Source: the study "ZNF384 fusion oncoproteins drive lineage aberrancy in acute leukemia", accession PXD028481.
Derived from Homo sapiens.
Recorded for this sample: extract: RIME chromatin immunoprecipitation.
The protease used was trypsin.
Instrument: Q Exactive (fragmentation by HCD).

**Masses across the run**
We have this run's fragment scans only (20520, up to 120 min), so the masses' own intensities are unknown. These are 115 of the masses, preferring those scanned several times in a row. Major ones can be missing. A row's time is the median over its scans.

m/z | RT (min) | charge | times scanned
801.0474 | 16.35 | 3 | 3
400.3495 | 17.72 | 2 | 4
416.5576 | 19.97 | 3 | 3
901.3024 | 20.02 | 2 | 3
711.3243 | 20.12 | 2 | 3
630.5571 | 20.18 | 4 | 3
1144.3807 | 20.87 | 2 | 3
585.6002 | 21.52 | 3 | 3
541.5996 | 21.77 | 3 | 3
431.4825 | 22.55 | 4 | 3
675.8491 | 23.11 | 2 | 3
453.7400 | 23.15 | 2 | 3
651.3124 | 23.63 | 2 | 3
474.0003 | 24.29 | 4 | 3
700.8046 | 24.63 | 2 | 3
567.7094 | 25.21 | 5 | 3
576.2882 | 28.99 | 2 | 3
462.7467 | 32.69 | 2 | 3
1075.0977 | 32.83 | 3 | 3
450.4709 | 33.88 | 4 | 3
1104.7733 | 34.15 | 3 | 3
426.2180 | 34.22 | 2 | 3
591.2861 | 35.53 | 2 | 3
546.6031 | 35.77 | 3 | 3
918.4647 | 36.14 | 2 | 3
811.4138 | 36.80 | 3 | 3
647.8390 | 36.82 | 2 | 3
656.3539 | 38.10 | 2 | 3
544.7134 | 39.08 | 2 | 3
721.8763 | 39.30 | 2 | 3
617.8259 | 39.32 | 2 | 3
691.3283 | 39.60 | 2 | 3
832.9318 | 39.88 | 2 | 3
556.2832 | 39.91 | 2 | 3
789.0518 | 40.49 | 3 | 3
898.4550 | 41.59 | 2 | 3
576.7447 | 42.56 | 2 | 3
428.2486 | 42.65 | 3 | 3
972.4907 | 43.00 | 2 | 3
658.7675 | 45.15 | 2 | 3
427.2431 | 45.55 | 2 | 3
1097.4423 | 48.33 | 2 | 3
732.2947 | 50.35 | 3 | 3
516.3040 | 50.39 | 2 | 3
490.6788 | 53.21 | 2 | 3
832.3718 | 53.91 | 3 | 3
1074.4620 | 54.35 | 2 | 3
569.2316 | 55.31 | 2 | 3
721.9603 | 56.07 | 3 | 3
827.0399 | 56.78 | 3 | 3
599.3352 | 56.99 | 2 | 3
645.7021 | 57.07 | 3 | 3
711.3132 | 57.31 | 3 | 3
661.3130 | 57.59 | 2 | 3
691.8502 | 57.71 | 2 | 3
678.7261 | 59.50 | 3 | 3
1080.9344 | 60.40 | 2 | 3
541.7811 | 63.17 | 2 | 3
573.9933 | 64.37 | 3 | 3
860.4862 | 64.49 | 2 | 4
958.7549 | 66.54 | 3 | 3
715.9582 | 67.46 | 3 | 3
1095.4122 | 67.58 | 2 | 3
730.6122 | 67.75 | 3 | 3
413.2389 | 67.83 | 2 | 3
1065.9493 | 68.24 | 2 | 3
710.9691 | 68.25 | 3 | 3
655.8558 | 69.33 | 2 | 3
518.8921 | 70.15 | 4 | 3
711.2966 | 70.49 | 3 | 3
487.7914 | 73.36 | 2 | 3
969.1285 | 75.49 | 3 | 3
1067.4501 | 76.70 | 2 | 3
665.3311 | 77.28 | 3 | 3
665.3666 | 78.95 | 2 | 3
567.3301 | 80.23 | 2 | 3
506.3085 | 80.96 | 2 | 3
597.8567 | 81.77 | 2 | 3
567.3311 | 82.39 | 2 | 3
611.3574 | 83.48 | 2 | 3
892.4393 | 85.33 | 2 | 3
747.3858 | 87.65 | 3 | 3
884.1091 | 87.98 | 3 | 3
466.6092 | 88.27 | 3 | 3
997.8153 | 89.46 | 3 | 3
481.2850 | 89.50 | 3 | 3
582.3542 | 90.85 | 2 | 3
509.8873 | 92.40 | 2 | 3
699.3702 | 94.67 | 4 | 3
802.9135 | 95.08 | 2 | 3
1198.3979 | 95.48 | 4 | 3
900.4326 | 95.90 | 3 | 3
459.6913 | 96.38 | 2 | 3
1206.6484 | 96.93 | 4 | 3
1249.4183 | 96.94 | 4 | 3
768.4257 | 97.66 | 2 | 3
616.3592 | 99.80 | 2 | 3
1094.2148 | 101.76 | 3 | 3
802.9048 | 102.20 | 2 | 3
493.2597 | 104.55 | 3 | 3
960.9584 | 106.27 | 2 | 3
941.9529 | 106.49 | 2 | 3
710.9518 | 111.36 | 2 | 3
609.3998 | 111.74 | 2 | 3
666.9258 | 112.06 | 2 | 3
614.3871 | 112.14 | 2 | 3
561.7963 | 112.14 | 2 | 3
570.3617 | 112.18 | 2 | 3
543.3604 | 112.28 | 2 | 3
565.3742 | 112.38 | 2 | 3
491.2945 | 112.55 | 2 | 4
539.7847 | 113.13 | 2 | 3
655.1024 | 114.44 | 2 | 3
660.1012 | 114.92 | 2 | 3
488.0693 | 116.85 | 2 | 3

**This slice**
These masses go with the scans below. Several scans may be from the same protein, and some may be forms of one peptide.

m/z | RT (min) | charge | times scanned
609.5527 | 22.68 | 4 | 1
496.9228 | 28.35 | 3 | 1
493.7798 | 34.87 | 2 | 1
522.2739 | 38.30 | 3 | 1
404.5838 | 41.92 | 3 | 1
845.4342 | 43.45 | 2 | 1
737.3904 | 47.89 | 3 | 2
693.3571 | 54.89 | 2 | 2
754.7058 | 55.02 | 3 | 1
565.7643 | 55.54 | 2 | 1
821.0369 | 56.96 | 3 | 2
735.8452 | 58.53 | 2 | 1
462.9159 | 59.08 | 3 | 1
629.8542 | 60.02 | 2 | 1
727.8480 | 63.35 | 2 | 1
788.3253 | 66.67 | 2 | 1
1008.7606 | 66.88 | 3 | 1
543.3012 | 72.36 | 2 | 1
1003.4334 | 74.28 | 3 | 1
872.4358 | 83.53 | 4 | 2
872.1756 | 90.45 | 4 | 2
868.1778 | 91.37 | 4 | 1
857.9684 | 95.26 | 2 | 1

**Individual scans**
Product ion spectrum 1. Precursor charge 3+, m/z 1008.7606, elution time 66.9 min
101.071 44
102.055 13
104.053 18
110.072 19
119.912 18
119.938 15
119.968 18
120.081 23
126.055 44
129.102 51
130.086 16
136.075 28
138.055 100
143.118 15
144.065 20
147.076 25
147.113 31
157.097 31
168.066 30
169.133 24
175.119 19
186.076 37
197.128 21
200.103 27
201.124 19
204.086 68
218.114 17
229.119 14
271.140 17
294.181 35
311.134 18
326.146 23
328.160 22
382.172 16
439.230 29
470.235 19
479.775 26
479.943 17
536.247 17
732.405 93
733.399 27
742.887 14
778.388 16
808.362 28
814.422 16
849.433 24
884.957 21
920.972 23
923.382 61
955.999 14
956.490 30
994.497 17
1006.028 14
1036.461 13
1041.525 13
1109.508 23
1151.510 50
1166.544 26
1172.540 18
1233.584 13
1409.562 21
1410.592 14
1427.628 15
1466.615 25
Annotated peaks: y1 +K at 147.113; y2 +F at 294.181; y6 at 732.405; y8 +FD at 994.497; y9 +D at 1109.508; y10 +G at 1166.544; y12 +NM(+15.99) at 1427.628; b4 at 536.247; b7 +SGQ at 808.362; b8 +D at 923.382; b9 +L at 1036.461; b10 +D at 1151.510; b12 +EE at 1409.562; b13 +G at 1466.615; y1-H2O at 129.102; y1-NH3 at 130.086; y12-NH3 at 1410.592; int PNN at 326.146; int PNNI at 439.230; immonium Q at 101.071; immonium E at 102.055; immonium M at 104.053; immonium F at 120.081; immonium Y at 136.075
Putative peptide: TRYDSGQDLDEEGMNM(+15.99)GDFDPNNIFK (strong)
From: DnaJ homolog subfamily C member 7 (DNAJC7, Q99615)

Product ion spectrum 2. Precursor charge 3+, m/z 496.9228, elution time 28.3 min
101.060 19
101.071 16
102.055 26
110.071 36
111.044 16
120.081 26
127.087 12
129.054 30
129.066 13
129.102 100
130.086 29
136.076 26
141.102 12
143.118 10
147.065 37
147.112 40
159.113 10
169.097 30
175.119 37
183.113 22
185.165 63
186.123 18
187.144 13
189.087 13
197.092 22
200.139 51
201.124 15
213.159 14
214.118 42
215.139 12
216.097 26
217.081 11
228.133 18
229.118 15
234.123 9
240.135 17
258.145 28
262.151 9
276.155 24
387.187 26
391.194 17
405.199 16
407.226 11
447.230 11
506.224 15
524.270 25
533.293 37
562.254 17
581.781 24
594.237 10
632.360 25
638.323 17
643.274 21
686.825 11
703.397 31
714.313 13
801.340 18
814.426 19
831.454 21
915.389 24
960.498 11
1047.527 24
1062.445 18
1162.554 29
Annotated peaks: y1 +K at 147.112; y2 +E at 276.155; y3 +E at 405.199; y4 +K at 533.293; y5 +V at 632.360; y6 +A at 703.397; y7 +Q at 831.454; y8 +E at 960.498; y9 +S at 1047.527; y9^2 at 524.270; y10 +D at 1162.554; y10^2 at 581.781; y11^2 +L at 638.323; b2 +VN at 214.118; y1-H2O at 129.102; y1-NH3 at 130.086; y2-H2O at 258.145; y3-H2O at 387.187; y7-NH3 at 814.426; y7-H2O^2 at 407.226; y12-NH3^2 at 686.825; b2-NH3 at 197.092; a2 at 186.123; immonium Q at 101.071; immonium E at 102.055
Putative peptide: VNLDSEQAVKEEK (very strong)
From: DNA polymerase delta subunit 3 (POLD3, Q15054)
Further peaks fit a co-eluting peptide: VITNFNSAHDTDR, 3+, precursor 497.24. Ions: y1 at 175.119; b2 at 213.159; y3 at 391.194; y5 at 643.274; y6 at 714.313; y8 at 915.389

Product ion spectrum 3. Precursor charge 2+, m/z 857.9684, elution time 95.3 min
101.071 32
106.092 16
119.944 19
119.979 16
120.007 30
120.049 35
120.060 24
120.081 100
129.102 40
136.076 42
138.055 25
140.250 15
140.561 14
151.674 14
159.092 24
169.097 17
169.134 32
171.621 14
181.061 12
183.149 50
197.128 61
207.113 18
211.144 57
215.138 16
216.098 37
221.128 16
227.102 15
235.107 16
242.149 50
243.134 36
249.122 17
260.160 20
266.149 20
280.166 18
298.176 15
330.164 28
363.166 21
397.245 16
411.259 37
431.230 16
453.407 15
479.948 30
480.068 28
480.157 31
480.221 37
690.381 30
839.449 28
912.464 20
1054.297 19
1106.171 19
Annotated peaks: y2 +QL at 260.160; y6 at 690.381; b4 at 397.245; b9 at 912.464; y2-H2O at 242.149; y2-NH3 at 243.134; y3-NH3 at 330.164; b2-H2O at 169.097; b3-H2O at 266.149; int SPL-H2O at 280.166; int SPL at 298.176; int FSQ at 363.166; int SPLL at 411.259; int PVFS at 431.230; immonium Q at 101.071; immonium F at 120.081
Putative peptide: VSPLLSEGELPVFSQL (strong)
From: Isoform 2 of Zinc finger protein 414 (ZNF414, Q96IQ9-2)

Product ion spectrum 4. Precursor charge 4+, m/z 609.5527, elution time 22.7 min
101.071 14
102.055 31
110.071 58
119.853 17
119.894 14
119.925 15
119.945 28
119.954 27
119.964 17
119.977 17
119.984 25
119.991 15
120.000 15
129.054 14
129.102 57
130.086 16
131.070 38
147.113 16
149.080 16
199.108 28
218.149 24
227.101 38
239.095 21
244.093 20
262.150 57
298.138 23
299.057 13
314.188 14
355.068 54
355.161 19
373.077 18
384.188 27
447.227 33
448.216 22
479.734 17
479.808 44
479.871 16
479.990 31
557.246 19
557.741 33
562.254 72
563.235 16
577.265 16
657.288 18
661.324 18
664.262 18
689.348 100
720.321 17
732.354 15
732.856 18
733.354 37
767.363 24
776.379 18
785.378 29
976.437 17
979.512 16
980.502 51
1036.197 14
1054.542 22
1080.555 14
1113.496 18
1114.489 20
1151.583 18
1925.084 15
Annotated peaks: y1 +K at 147.113; y10 at 979.512; y11 +T at 1080.555; y12 +A at 1151.583; y14^2 +PE at 689.348; y16^2 +SS at 776.379; b2 +NE at 244.093; b7 at 785.378; y1-H2O at 129.102; y1-NH3 at 130.086; b3-NH3 at 355.161; b7-H2O at 767.363; b7-H2O^2 at 384.188; int PEA at 298.138; immonium Q at 101.071; immonium E at 102.055
Putative peptide: NEKPTQSVSSPEATSGSTGSVEKK (strong)
From: Histone-lysine N-methyltransferase NSD3 (NSD3, Q9BZ95)

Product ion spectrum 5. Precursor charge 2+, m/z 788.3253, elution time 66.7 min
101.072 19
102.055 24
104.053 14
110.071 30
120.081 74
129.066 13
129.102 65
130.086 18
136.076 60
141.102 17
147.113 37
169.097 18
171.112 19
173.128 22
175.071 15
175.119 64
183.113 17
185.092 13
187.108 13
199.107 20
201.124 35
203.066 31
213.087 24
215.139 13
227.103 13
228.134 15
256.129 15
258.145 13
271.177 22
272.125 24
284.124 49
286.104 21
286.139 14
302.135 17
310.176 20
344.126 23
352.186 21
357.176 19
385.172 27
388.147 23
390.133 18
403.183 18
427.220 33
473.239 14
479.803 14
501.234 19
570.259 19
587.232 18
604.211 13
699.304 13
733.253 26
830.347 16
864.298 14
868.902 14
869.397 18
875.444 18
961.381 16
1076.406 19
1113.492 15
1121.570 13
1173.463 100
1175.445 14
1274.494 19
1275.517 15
Annotated peaks: y1 +K at 147.113; y2 +Y at 310.176; y4 +EM at 570.259; y5 +E at 699.304; y6 +M at 830.347; y7 +M at 961.381; y8 +D at 1076.406; y9 +P at 1173.463; y9^2 at 587.232; y10 +T at 1274.494; b2 +N(+0.98)S at 203.066; b3 +V at 302.135; b4 +T at 403.183; y1-H2O at 129.102; y1-NH3 at 130.086; b3-H2O at 284.124; b4-H2O at 385.172; a2 at 175.071; int PDM at 344.126; int MEE at 390.133; int PDMME at 604.211; int PDMMEE at 733.253; immonium E at 102.055; immonium M at 104.053; immonium Y at 136.076
Putative peptide: N(+0.98)SVTPDMMEEMYK (very strong)
From: Large ribosomal subunit protein uL18 (RPL5, P46777)

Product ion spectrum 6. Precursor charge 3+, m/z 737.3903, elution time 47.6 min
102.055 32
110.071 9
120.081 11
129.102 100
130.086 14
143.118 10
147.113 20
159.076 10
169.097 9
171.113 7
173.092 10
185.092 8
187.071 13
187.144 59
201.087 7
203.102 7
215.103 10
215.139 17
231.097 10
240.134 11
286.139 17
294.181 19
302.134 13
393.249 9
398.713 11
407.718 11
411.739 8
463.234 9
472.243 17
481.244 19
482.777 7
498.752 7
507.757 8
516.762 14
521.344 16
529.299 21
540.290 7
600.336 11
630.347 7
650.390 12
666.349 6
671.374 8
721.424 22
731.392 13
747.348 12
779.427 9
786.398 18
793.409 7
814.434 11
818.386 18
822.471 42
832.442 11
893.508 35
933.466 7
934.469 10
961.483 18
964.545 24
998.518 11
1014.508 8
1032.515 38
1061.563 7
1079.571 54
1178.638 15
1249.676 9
Annotated peaks: y1 +K at 147.113; y2 +F at 294.181; y3 +V at 393.249; y4 +K at 521.344; y5 +E at 650.390; y6 +A at 721.424; y7 +T at 822.471; y7^2 at 411.739; y8 +A at 893.508; y9 +A at 964.545; y9^2 at 482.777; y10 +D at 1079.571; y10^2 at 540.290; y11 +V at 1178.638; y12 +A at 1249.676; y18^2 at 934.469; y19^2 +K at 998.518; b2 +TL at 215.139; b5 +KGE at 529.299; b6 +T at 630.347; b7 +T at 731.392; b8 +T at 832.442; b9 +E at 961.483; b9^2 at 481.244; b10 +A at 1032.515; b10^2 at 516.762; y1-H2O at 129.102; y1-NH3 at 130.086; y10-H2O at 1061.563; b8-H2O at 814.434; b8-H2O^2 at 407.718; b9-H2O^2 at 472.243; b10-H2O at 1014.508; b10-H2O^2 at 507.757; a2 at 187.144; int AV-CO at 143.118; int GE-CO at 159.076; int AV at 171.113; int AT at 173.092; int TT-H2O at 185.092; int GE at 187.071; int EA at 201.087; int TT at 203.102; int VD at 215.103; int ET at 231.097; int AVD at 286.139; int TEA at 302.134; immonium E at 102.055; immonium F at 120.081
Putative peptide: TLKGETTTEAVDAATAEKVFK (very strong)
From: Immunoglobulin G-binding protein G (spg, P06654, Streptococcus sp.), a common contaminant

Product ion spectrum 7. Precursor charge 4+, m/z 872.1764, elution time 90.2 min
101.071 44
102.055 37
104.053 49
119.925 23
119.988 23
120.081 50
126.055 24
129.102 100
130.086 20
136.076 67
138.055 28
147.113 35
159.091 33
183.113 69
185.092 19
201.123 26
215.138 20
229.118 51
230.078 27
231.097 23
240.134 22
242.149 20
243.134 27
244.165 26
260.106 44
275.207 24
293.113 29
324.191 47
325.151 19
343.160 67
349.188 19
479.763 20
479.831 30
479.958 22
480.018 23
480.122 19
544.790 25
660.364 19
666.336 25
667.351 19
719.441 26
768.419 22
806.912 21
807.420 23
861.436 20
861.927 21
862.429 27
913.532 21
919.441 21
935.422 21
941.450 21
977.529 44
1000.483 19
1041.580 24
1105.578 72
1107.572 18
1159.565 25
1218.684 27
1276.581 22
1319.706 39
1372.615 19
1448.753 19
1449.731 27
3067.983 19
Annotated peaks: y1 +K at 147.113; y2 +K at 275.207; y6 at 719.441; y8 +EE at 977.529; y9 +Q at 1105.578; y10 +L at 1218.684; y11 +T at 1319.706; y11^2 at 660.364; y12 +E at 1448.753; y16^2 at 1000.483; b3 +(-17.03)-QVL at 324.191; b6 +DNL at 666.336; y1-H2O at 129.102; y1-NH3 at 130.086; y8-CH4SO at 913.532; y9-NH3^2 at 544.790; y14-H2O^2 at 861.436; y14-NH3^2 at 861.927; a2 at 183.113; int LDN at 343.160; immonium Q at 101.071; immonium E at 102.055; immonium M at 104.053; immonium Y at 136.076; y14-NH3^2 iso1 at 862.429
Putative peptide: (-17.03)-QVLDNLTM(+15.99)EKSDLEMQYETLQEELM(+15.99)ALKK (strong); (-17.03)-QVLDNLTMEKSDLEM(+15.99)QYETLQEELM(+15.99)ALKK (very weak)
From: Keratin, type I cytoskeletal 9 (KRT9, P35527) (or a close relative), a common contaminant

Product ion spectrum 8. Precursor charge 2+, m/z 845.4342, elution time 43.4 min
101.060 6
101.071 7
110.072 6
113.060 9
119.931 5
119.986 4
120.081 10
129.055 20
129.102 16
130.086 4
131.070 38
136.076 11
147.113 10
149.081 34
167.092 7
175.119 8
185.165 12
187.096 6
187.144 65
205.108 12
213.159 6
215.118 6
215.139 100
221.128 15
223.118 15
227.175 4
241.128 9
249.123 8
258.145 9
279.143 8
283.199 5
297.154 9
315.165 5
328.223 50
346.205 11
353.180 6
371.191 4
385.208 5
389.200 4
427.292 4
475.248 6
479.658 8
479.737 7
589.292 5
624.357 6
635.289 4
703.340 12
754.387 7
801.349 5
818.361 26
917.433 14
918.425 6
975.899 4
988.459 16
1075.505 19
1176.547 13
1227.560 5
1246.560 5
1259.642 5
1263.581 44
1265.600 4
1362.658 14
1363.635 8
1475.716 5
Annotated peaks: y1 +K at 147.113; y3 +AQ at 346.205; y4 +E at 475.248; y5 +N at 589.292; y6 +N at 703.340; y7 +D at 818.361; y8 +V at 917.433; y9 +A at 988.459; y10 +S at 1075.505; y11 +T at 1176.547; y12 +S at 1263.581; y13 +V at 1362.658; y14 +L at 1475.716; b2 +TL at 215.139; b3 +L at 328.223; b4 +V at 427.292; y1-H2O at 129.102; y1-NH3 at 130.086; y2-NH3 at 258.145; y12-NH3 at 1246.560; a2 at 187.144; int LV-CO at 185.165; int LV at 213.159; int LL at 227.175; immonium Q at 101.071
Putative peptide: TLLVSTSAVDNNEAQK (very strong)
From: RNA-binding protein 26 (RBM26, Q5T8P6)

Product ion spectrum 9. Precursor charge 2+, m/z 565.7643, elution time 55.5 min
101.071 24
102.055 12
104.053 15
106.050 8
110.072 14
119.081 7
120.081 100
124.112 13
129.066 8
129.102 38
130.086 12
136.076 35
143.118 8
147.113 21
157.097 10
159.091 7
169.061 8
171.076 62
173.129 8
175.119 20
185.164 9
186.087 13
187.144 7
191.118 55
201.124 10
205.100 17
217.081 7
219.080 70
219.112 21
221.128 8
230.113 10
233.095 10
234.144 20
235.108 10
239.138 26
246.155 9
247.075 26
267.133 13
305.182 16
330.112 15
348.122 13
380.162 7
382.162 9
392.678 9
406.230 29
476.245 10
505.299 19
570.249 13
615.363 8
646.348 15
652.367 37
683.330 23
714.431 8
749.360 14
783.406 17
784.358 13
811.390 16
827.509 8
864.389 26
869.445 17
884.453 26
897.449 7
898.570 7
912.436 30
Annotated peaks: y1 +K at 147.113; y2 +S at 234.144; y3 +A at 305.182; y4 +T at 406.230; y5 +V at 505.299; y6 +F at 652.367; y7 +M at 783.406; y8 +T at 884.453; b2 +DM at 247.075; b3 +T at 348.122; y1-H2O at 129.102; y1-NH3 at 130.086; b3-H2O at 330.112; a2 at 219.080; int TMF at 380.162; immonium M at 104.053; immonium F at 120.081
Putative peptide: DMTMFVTASK (very strong)
From: Eukaryotic translation initiation factor 3 subunit I (EIF3I, Q13347)

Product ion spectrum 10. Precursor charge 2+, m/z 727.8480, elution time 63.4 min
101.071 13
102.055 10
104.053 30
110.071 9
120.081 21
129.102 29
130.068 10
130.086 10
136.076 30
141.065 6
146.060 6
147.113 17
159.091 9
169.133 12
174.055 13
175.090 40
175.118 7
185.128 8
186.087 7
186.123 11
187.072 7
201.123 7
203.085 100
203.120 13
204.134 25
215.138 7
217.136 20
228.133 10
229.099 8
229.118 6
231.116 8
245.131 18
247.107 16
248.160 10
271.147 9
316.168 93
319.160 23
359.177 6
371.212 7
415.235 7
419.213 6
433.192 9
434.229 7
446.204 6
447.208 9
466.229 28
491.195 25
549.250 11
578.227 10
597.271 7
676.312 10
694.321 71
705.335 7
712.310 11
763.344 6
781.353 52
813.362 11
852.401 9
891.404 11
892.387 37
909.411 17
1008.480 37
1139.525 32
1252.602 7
Annotated peaks: y1 +K at 147.113; y2 +G at 204.134; y3 +D at 319.160; y4 +F at 466.229; y5 +M at 597.271; y6 +P at 694.321; y7 +S at 781.353; y8 +Q at 909.411; y9 +V at 1008.480; y10 +M at 1139.525; y11 +I at 1252.602; b2 +MA at 203.085; b3 +I at 316.168; b4 +M at 447.208; y1-H2O at 129.102; y1-NH3 at 130.086; y2-H2O at 186.123; y6-H2O at 676.312; y7-H2O at 763.344; y8-H2O at 891.404; y8-NH3 at 892.387; y8-H2O^2 at 446.204; a2 at 175.090; a4 at 419.213; int AI at 185.128; int MV-CO at 203.120; int IM-CO at 217.136; int VQ at 228.133; int PM at 229.099; int MV at 231.116; int IM at 245.131; int MVQ at 359.177; int AIMV at 415.235; int PMFD at 491.195; immonium Q at 101.071; immonium M at 104.053; immonium F at 120.081
Putative peptide: MAIMVQSPMFDGK (very strong)
From: Poly [ADP-ribose] polymerase 1 (PARP1, P09874)

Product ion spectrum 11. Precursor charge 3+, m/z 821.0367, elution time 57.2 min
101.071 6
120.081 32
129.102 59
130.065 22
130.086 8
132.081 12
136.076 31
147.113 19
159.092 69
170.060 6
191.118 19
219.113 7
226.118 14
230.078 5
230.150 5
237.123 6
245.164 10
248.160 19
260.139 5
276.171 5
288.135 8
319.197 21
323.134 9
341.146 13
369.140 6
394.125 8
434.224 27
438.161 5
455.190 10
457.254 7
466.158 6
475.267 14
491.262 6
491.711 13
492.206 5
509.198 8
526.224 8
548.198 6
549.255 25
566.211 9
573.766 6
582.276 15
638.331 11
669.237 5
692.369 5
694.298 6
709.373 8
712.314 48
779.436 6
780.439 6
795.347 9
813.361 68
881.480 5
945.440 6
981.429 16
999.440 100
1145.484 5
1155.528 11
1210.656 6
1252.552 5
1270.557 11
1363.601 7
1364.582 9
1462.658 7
Annotated peaks: y1 +K at 147.113; y2 +T at 248.160; y3 +A at 319.197; y4 +D at 434.224; y5 +D at 549.255; y6 +Y at 712.314; y7 +T at 813.361; y8 +W at 999.440; y10 +GV at 1155.528; y11 +D at 1270.557; b2 +AF at 219.113; b4 +KQ at 475.267; b5 +Y at 638.331; b6 +A at 709.373; b13 at 1363.601; b14 +V at 1462.658; y1-H2O at 129.102; y1-NH3 at 130.086; y2-H2O at 230.150; y6-H2O at 694.298; y7-H2O at 795.347; y8-H2O at 981.429; y8-NH3^2 at 491.711; y11-H2O at 1252.552; b4-H2O at 457.254; a2 at 191.118; int ND at 230.078; int WT-CO at 260.139; int FK at 276.171; int WT at 288.135; int DN(-17.03)GV at 369.140; int YDD at 394.125; int KQYA at 491.262; immonium Q at 101.071; immonium F at 120.081; immonium Y at 136.076; immonium W at 159.092
Putative peptide: AFKQYANDN(-17.03)GVDGVWTYDDATK (very weak); AFKQYAN(-17.03)DNGVDGVWTYDDATK (very weak)
From: Immunoglobulin G-binding protein G (spg, P06654, Streptococcus sp.), a common contaminant, if the peptide is right

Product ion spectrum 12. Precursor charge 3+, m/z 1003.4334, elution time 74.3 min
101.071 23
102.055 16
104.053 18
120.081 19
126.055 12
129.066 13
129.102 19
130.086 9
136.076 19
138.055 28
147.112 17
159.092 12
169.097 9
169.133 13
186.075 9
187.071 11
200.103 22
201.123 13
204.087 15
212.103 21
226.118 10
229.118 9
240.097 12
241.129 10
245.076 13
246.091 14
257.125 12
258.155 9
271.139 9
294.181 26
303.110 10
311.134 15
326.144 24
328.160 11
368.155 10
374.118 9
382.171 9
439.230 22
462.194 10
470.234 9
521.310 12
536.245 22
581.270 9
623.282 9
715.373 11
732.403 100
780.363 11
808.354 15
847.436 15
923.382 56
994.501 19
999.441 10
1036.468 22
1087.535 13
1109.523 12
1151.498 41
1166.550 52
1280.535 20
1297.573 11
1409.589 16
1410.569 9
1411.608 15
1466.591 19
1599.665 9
Against scan 1, this peptide measures about 15.98 Da lighter. Recurring here: scan 1's b12, b13, y1, y2, y6, y8, y9 and y10.
Annotated peaks: y1 +K at 147.112; y2 +F at 294.181; y4 +NI at 521.310; y6 +PN at 732.403; y7 +D at 847.436; y8 +F at 994.501; y9 +D at 1109.523; y10 +G at 1166.550; y11 +M at 1297.573; y12 +N at 1411.608; y14 +GM at 1599.665; b2 +TR at 258.155; b4 +YD at 536.245; b5 +S at 623.282; b7 +GQ at 808.354; b8 +D at 923.382; b8^2 at 462.194; b9 +L at 1036.468; b10 +D at 1151.498; b11 +E at 1280.535; b12 +E at 1409.589; b13 +G at 1466.591; y1-H2O at 129.102; y1-NH3 at 130.086; y6-NH3 at 715.373; b2-NH3 at 241.129; a7 at 780.363; int EG at 187.071; int DL-CO at 201.123; int PN at 212.103; int DL at 229.118; int DE at 245.076; int MN at 246.091; int GMN at 303.110; int PNN at 326.144; int DEE at 374.118; int PNNI at 439.230; immonium Q at 101.071; immonium E at 102.055; immonium M at 104.053; immonium F at 120.081; immonium Y at 136.076
Putative peptide: TRYDSGQDLDEEGMNMGDFDPNNIFK (very strong)
From: DnaJ homolog subfamily C member 7 (DNAJC7, Q99615)

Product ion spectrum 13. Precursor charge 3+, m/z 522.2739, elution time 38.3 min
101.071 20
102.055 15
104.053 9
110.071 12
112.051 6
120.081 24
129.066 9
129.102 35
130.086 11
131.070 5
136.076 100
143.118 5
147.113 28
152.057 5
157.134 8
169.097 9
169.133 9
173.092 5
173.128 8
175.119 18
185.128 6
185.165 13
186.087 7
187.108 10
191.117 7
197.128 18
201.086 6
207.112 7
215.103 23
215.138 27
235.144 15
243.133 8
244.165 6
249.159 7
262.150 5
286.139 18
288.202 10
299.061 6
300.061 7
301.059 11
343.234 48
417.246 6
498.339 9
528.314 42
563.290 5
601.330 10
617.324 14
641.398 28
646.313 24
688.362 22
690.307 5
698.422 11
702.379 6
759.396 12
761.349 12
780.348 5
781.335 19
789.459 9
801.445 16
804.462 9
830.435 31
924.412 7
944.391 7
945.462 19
Annotated peaks: y1 +K at 147.113; y3 +PV at 343.234; y5 +GQ at 528.314; y6 +L at 641.398; y7 +Y at 804.462; b6 at 690.307; b7 +A at 761.349; b8 +Y at 924.412; y1-H2O at 129.102; y1-NH3 at 130.086; immonium Q at 101.071; immonium E at 102.055; immonium M at 104.053; immonium Y at 136.076
Putative peptide: MKETAEAYLGQPVK (strong)
From: Heat shock 70 kDa protein 6 (HSPA6, P17066) (or a close relative)
Further peaks fit a co-eluting peptide: VDALNDEIR, 2+, precursor 522.77. Ions: y1 at 175.119; b2 at 215.103; b3 at 286.139; y2 at 288.202; y3 at 417.246; y5 at 646.313; y6 at 759.396; y7 at 830.435; y8 at 945.462

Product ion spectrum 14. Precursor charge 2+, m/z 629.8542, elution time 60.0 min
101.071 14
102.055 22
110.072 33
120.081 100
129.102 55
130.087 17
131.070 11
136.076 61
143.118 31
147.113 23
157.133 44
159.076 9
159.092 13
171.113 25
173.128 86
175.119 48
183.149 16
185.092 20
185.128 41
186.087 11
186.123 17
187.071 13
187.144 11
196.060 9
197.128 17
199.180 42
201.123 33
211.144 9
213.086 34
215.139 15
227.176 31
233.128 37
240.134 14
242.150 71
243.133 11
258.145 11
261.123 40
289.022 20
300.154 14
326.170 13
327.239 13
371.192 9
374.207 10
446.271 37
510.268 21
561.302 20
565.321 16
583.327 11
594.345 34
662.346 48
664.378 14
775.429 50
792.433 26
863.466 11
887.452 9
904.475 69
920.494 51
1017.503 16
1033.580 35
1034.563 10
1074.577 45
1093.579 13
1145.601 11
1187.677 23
Annotated peaks: y1 +R at 175.119; y4 +ASL at 446.271; y5 +D at 561.302; y6 +T at 662.346; y7 +L at 775.429; y8 +E at 904.475; y10 +GL at 1074.577; b2 +LA at 185.128; b3 +G at 242.150; y8-NH3 at 887.452; a2 at 157.133; int GLE at 300.154; int AGLE at 371.192; immonium E at 102.055
Putative peptide: LAGLELTDASLR (very strong)
From: F-box/LRR-repeat protein 19 (FBXL19, Q6PCT2)
Further peaks fit a co-eluting peptide: LLLGAGAVAYGVR, 2+, precursor 630.38. Ions: b2 at 227.176; y6 at 664.378; y8 at 792.433; y9 at 863.466; y10 at 920.494; y11 at 1033.580

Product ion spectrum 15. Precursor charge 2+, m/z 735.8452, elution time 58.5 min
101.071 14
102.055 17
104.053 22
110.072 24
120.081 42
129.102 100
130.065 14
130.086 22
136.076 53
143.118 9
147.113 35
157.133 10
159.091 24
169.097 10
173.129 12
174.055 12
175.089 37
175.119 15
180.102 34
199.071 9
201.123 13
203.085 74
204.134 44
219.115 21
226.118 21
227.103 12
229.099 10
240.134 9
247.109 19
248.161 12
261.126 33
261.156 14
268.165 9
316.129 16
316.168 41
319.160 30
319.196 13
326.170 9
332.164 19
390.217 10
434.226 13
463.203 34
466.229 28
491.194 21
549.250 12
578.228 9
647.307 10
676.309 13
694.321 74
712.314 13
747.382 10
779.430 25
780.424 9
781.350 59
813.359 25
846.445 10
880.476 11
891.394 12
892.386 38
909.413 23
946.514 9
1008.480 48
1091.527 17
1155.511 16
Compared with scan 10, this peptide measures about 15.99 Da heavier. Recurring here: scan 10's y1, y2, y3, y4, y6, y7, y8 and y9. Moved by the same mass: scan 10's b4 to 463.203, y10 to 1155.511.
Annotated peaks: y1 +K at 147.113; y2 +G at 204.134; y3 +D at 319.160; y4 +F at 466.229; y6 +PM at 694.321; y7 +S at 781.350; y8 +Q at 909.413; y9 +V at 1008.480; y10 +M(+15.99) at 1155.511; b2 +MA at 203.085; b3 +I at 316.168; b4 +M(+15.99) at 463.203; y1-H2O at 129.102; y1-NH3 at 130.086; y6-H2O at 676.309; y8-H2O at 891.394; y8-NH3 at 892.386; a2 at 175.089; int M(+15.99)V-CO at 219.115; int PM at 229.099; int M(+15.99)V at 247.109; int IM(+15.99) at 261.126; int SPM at 316.129; int AIM(+15.99) at 332.164; int PMFD at 491.194; immonium Q at 101.071; immonium M at 104.053; immonium F at 120.081
Putative peptide: MAIM(+15.99)VQSPMFDGK (very strong)
From: Poly [ADP-ribose] polymerase 1 (PARP1, P09874)

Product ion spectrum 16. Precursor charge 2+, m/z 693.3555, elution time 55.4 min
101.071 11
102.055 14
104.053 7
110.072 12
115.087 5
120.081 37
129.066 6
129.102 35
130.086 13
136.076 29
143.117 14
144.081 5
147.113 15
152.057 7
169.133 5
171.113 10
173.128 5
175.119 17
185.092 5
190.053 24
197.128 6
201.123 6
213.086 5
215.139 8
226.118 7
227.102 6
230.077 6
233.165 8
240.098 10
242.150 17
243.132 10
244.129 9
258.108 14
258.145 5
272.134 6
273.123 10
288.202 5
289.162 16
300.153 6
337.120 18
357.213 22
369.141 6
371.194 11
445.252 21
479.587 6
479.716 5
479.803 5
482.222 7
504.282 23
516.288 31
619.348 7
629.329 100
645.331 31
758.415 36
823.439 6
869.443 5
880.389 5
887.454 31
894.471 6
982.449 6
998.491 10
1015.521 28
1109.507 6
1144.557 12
Annotated peaks: y1 +R at 175.119; y3 +GG at 289.162; y5 +GV at 445.252; y6 +A at 516.288; y7 +E at 645.331; y8 +L at 758.415; y9 +E at 887.454; y10 +Q at 1015.521; y11 +E at 1144.557; y12^2 +L at 629.329; b2 +AG at 129.066; b3 +L at 242.150; b4 +E at 371.194; y3-NH3 at 272.134; y9-H2O at 869.443; b5-NH3 at 482.222; a2 at 101.071; int GL-CO at 143.117; int GL at 171.113; int LE-CO at 215.139; int EQ-H2O at 240.098; int LE at 243.132; int EQ at 258.108; int GLE at 300.153; immonium E at 102.055
Putative peptide: AGLEQELEAGVGGR (very strong)
From: Protein arginine N-methyltransferase 6 (PRMT6, Q96LA8)

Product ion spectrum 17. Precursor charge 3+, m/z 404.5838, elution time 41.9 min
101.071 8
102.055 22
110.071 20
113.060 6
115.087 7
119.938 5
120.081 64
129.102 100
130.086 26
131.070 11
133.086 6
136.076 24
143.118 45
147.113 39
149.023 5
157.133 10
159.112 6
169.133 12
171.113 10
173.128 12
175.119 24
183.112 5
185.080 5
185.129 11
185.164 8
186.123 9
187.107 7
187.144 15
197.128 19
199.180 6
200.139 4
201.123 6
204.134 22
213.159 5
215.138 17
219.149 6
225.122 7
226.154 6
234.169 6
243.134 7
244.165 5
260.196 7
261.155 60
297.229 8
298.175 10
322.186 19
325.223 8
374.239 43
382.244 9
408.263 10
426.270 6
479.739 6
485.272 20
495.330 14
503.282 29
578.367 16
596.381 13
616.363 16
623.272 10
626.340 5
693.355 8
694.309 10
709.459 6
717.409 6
Annotated peaks: y1 +K at 147.113; y2 +G at 204.134; y3 +G at 261.155; y4 +L at 374.239; y5 +E at 503.282; y6 +L at 616.363; y7 +T at 717.409; b2 +GI at 171.113; b5 +KPV at 495.330; b6 +T at 596.381; b7 +L at 709.459; y1-H2O at 129.102; y1-NH3 at 130.086; y2-H2O at 186.123; y2-NH3 at 187.107; y5-H2O at 485.272; b6-H2O at 578.367; a2 at 143.118; int PVT at 298.175; int KPV at 325.223; int KPVT at 426.270; immonium E at 102.055
Putative peptide: GIKPVTLELGGK (very strong)
From: 4-trimethylaminobutyraldehyde dehydrogenase (ALDH9A1, P49189)

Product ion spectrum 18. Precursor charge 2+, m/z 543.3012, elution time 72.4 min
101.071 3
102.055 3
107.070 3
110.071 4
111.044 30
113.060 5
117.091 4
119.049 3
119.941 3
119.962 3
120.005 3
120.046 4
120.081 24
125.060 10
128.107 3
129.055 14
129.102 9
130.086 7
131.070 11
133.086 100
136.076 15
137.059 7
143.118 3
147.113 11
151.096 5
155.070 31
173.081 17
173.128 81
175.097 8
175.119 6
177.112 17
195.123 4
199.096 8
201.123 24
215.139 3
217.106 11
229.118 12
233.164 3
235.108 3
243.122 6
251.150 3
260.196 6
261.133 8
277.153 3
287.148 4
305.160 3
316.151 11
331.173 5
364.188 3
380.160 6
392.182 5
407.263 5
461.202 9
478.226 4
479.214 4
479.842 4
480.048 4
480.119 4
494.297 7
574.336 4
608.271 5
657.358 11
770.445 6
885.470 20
Annotated peaks: y1 +K at 147.113; y2 +I at 260.196; y3 +F at 407.263; y4 +S at 494.297; y5 +Y at 657.358; y6 +I at 770.445; y7 +D at 885.470; b2 +SL at 201.123; b3 +D at 316.151; y1-H2O at 129.102; y1-NH3 at 130.086; a2 at 173.128; int IYS at 364.188; int DIY at 392.182; int DIYS at 479.214; immonium F at 120.081; immonium Y at 136.076
Putative peptide: SLDIYSFIK (very strong)
From: Translation initiation factor eIF2B subunit gamma (EIF2B3, Q9NR50)

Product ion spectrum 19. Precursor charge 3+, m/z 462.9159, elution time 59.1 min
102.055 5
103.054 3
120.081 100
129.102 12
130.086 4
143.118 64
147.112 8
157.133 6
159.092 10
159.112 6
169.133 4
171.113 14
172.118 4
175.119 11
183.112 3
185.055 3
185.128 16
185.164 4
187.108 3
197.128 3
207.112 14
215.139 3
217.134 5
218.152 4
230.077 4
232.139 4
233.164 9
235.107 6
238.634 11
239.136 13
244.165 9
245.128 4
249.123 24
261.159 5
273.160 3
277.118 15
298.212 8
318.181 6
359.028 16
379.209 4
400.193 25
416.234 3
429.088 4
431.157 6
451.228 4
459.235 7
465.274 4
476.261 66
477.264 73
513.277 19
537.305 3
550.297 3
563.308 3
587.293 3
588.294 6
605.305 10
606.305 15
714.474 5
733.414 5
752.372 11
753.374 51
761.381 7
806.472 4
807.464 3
Annotated peaks: y1 +K at 147.112; y2 +A at 218.152; y6 at 761.381; b3 +RQD at 400.193; b4 +L at 513.277; y1-H2O at 129.102; y1-NH3 at 130.086; immonium E at 102.055; immonium W at 159.092
Putative peptide: RQDLIDEWIAK (strong)
From: Histone acetyltransferase KAT7 (KAT7, O95251)

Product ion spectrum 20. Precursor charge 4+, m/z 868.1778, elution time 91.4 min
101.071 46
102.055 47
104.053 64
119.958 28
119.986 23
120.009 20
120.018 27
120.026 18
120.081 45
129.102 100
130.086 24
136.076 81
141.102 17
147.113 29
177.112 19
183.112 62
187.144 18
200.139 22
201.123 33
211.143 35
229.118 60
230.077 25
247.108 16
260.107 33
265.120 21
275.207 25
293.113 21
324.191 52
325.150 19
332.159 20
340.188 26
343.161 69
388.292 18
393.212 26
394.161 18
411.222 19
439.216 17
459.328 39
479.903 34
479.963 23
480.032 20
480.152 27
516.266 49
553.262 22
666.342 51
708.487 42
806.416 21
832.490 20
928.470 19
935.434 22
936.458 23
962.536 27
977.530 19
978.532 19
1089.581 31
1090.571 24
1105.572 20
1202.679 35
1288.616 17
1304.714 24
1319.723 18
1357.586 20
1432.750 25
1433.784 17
Against scan 7, the neutral mass is about 15.99 Da lighter. Recurring here: that scan's b3, b6, y1, y2, y8, y9 and y11.
Annotated peaks: y1 +K at 147.113; y2 +K at 275.207; y3 +L at 388.292; y4 +A at 459.328; y8 at 977.530; y9 +Q at 1105.572; y11 +TL at 1319.723; y13^2 +YE at 806.416; b3 +(-17.03)-QVL at 324.191; b4 +D at 439.216; b5 +N at 553.262; b6 +L at 666.342; y1-H2O at 129.102; y1-NH3 at 130.086; a2 at 183.112; a4 at 411.222; int LDN at 343.161; int YET at 394.161; immonium Q at 101.071; immonium E at 102.055; immonium M at 104.053; immonium Y at 136.076; y8 iso1 at 978.532
Putative peptide: (-17.03)-QVLDNLTMEKSDLEMQYETLQEELM(+15.99)ALKK (moderate); (-17.03)-QVLDNLTMEKSDLEM(+15.99)QYETLQEELMALKK (very weak); (-17.03)-QVLDNLTM(+15.99)EKSDLEMQYETLQEELMALKK (very weak)
From: Keratin, type I cytoskeletal 9 (KRT9, P35527) (or a close relative), a common contaminant

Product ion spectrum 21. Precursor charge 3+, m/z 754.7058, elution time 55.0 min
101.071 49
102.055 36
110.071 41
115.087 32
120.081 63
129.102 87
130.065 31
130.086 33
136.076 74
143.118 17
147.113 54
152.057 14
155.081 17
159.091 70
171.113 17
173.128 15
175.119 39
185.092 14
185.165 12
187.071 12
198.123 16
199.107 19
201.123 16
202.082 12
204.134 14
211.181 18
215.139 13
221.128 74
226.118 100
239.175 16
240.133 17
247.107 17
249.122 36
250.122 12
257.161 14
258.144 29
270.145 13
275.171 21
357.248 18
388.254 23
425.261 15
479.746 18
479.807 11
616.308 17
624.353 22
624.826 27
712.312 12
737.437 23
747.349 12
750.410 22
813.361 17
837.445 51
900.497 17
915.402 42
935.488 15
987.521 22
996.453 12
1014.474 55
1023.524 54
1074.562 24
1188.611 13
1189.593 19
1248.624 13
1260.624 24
Annotated peaks: y1 +K at 147.113; y2 +Q at 275.171; y3 +L at 388.254; y6 +SQF at 750.410; y7 +S at 837.445; y8 +W at 1023.524; y10 +PQ at 1248.624; y10^2 at 624.826; b2 +TP at 199.107; b8 at 915.402; b9 +V at 1014.474; y1-H2O at 129.102; y1-NH3 at 130.086; y2-H2O at 257.161; y2-NH3 at 258.144; y10-NH3^2 at 616.308; b9-H2O at 996.453; a2 at 171.113; immonium Q at 101.071; immonium E at 102.055; immonium F at 120.081; immonium W at 159.091
Putative peptide: TPQKEESDVPQWSSQFLQK (very strong)
From: Abasic site processing protein HMCES (HMCES, Q96FZ2)

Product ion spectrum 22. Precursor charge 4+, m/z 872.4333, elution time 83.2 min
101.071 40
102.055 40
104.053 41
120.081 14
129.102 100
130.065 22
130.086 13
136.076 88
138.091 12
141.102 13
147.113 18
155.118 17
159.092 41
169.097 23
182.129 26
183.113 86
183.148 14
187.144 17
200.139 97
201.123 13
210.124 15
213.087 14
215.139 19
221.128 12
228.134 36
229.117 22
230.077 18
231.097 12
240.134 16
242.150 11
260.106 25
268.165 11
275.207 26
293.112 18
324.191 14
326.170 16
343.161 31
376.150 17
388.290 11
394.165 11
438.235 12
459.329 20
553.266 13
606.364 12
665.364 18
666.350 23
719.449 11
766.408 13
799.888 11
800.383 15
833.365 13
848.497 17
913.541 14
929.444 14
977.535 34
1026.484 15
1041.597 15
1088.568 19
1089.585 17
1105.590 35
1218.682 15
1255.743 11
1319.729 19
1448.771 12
Relative to scan 7, this peptide measures about 1.03 Da heavier. Recurring here: that scan's y1, y2, y6, y8, y9, y10, y11 and y12.
Annotated peaks: y1 +K at 147.113; y2 +K at 275.207; y3 +L at 388.290; y4 +A at 459.329; y5 +M(+15.99) at 606.364; y6 +L at 719.449; y7 +E at 848.497; y8 +E at 977.535; y9 +Q at 1105.590; y10 +L at 1218.682; y11 +T at 1319.729; y12 +E at 1448.771; b2 +QV at 228.134; y1-H2O at 129.102; y1-NH3 at 130.086; y8-CH4SO at 913.541; y9-CH4SO at 1041.597; y9-NH3 at 1088.568; b2-H2O at 210.124; b3-NH3 at 324.191; b4-H2O at 438.235; b5-NH3 at 553.266; b6-H2O at 665.364; b6-NH3 at 666.350; b7-H2O at 766.408; b9-H2O at 1026.484; b14-H2O^2 at 799.888; b14-NH3^2 at 800.383; b16-H2O^2 at 929.444; a1 at 101.071; a2 at 200.139; int LT-CO at 187.144; int LD-CO at 201.123; int ET-H2O at 213.087; int LT at 215.139; int LD at 229.117; int DN at 230.077; int ET at 231.097; int LQ at 242.150; int MQ at 260.106; int YE at 293.112; int LDN at 343.161; immonium E at 102.055; immonium M at 104.053; immonium Y at 136.076
Putative peptide: QVLDNLTMEKSDLEMQYETLQEELM(+15.99)ALKK (strong)
From: Keratin, type I cytoskeletal 9 (KRT9, P35527) (or a close relative), a common contaminant

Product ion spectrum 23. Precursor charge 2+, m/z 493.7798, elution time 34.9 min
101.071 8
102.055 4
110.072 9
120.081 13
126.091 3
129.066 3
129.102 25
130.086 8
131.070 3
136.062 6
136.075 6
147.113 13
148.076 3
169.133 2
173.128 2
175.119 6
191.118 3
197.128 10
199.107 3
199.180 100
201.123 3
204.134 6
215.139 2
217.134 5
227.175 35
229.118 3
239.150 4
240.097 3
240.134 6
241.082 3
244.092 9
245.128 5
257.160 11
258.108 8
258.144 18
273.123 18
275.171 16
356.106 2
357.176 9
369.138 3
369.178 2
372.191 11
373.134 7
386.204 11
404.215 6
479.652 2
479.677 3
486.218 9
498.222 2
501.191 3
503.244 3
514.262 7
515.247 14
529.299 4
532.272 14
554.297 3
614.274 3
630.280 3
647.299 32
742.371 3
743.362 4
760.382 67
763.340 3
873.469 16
Annotated peaks: y1 +K at 147.113; y2 +Q at 275.171; y3 +E at 404.215; y4 +Q at 532.272; y5 +D at 647.299; y6 +L at 760.382; y7 +L at 873.469; b2 +LL at 227.175; y1-H2O at 129.102; y1-NH3 at 130.086; y2-H2O at 257.160; y2-NH3 at 258.144; y3-H2O at 386.204; y4-H2O at 514.262; y4-NH3 at 515.247; y6-H2O at 742.371; y6-NH3 at 743.362; a2 at 199.180; int LD-CO at 201.123; int LD at 229.118; int QE-H2O at 240.097; int DQ at 244.092; int QE at 258.108; int LDQ at 357.176; int DQE at 373.134; int LDQE at 486.218; int DQEQ at 501.191; immonium Q at 101.071; immonium E at 102.055
Putative peptide: LLLDQEQK (very strong)
From: DnaJ homolog subfamily C member 8 (DNAJC8, O75937)

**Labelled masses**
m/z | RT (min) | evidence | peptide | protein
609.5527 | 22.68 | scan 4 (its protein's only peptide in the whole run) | NEKPTQSVSSPEATSGSTGSVEKK | NSD3 (rests on one peptide)
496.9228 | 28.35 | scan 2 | VNLDSEQAVKEEK | POLD3
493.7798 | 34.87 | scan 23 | LLLDQEQK | DNAJC8
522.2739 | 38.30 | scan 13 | MKETAEAYLGQPVK | HSPA6 (or a close relative)
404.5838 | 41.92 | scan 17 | GIKPVTLELGGK | ALDH9A1
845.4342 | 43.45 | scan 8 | TLLVSTSAVDNNEAQK | RBM26
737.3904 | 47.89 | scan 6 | TLKGETTTEAVDAATAEKVFK | spg of Streptococcus sp., a contaminant
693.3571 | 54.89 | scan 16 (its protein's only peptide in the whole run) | AGLEQELEAGVGGR | PRMT6 (rests on one peptide)
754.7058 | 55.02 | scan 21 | TPQKEESDVPQWSSQFLQK | HMCES
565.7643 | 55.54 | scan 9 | DMTMFVTASK | EIF3I
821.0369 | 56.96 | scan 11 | AFKQYANDN(-17.03)GVDGVWTYDDATK (only a guess) | spg of Streptococcus sp., a contaminant, if the peptide is right
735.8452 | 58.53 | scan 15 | MAIM(+15.99)VQSPMFDGK | PARP1
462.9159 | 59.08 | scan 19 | RQDLIDEWIAK | KAT7
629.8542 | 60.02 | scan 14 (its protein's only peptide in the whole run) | LAGLELTDASLR | FBXL19 (rests on one peptide)
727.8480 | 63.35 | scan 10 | MAIMVQSPMFDGK | PARP1
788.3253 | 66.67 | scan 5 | N(+0.98)SVTPDMMEEMYK | RPL5
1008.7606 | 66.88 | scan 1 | TRYDSGQDLDEEGMNM(+15.99)GDFDPNNIFK | DNAJC7
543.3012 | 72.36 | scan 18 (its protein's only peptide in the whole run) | SLDIYSFIK | EIF2B3 (rests on one peptide)
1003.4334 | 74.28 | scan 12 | TRYDSGQDLDEEGMNMGDFDPNNIFK | DNAJC7
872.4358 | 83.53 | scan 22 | QVLDNLTMEKSDLEMQYETLQEELM(+15.99)ALKK | KRT9 (or a close relative), a contaminant
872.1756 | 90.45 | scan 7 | (-17.03)-QVLDNLTM(+15.99)EKSDLEMQYETLQEELM(+15.99)ALKK (site uncertain) | KRT9 (or a close relative), a contaminant
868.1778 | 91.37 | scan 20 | (-17.03)-QVLDNLTMEKSDLEMQYETLQEELM(+15.99)ALKK (site uncertain) | KRT9 (or a close relative), a contaminant
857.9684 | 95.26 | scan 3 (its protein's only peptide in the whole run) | VSPLLSEGELPVFSQL | ZNF414 (rests on one peptide)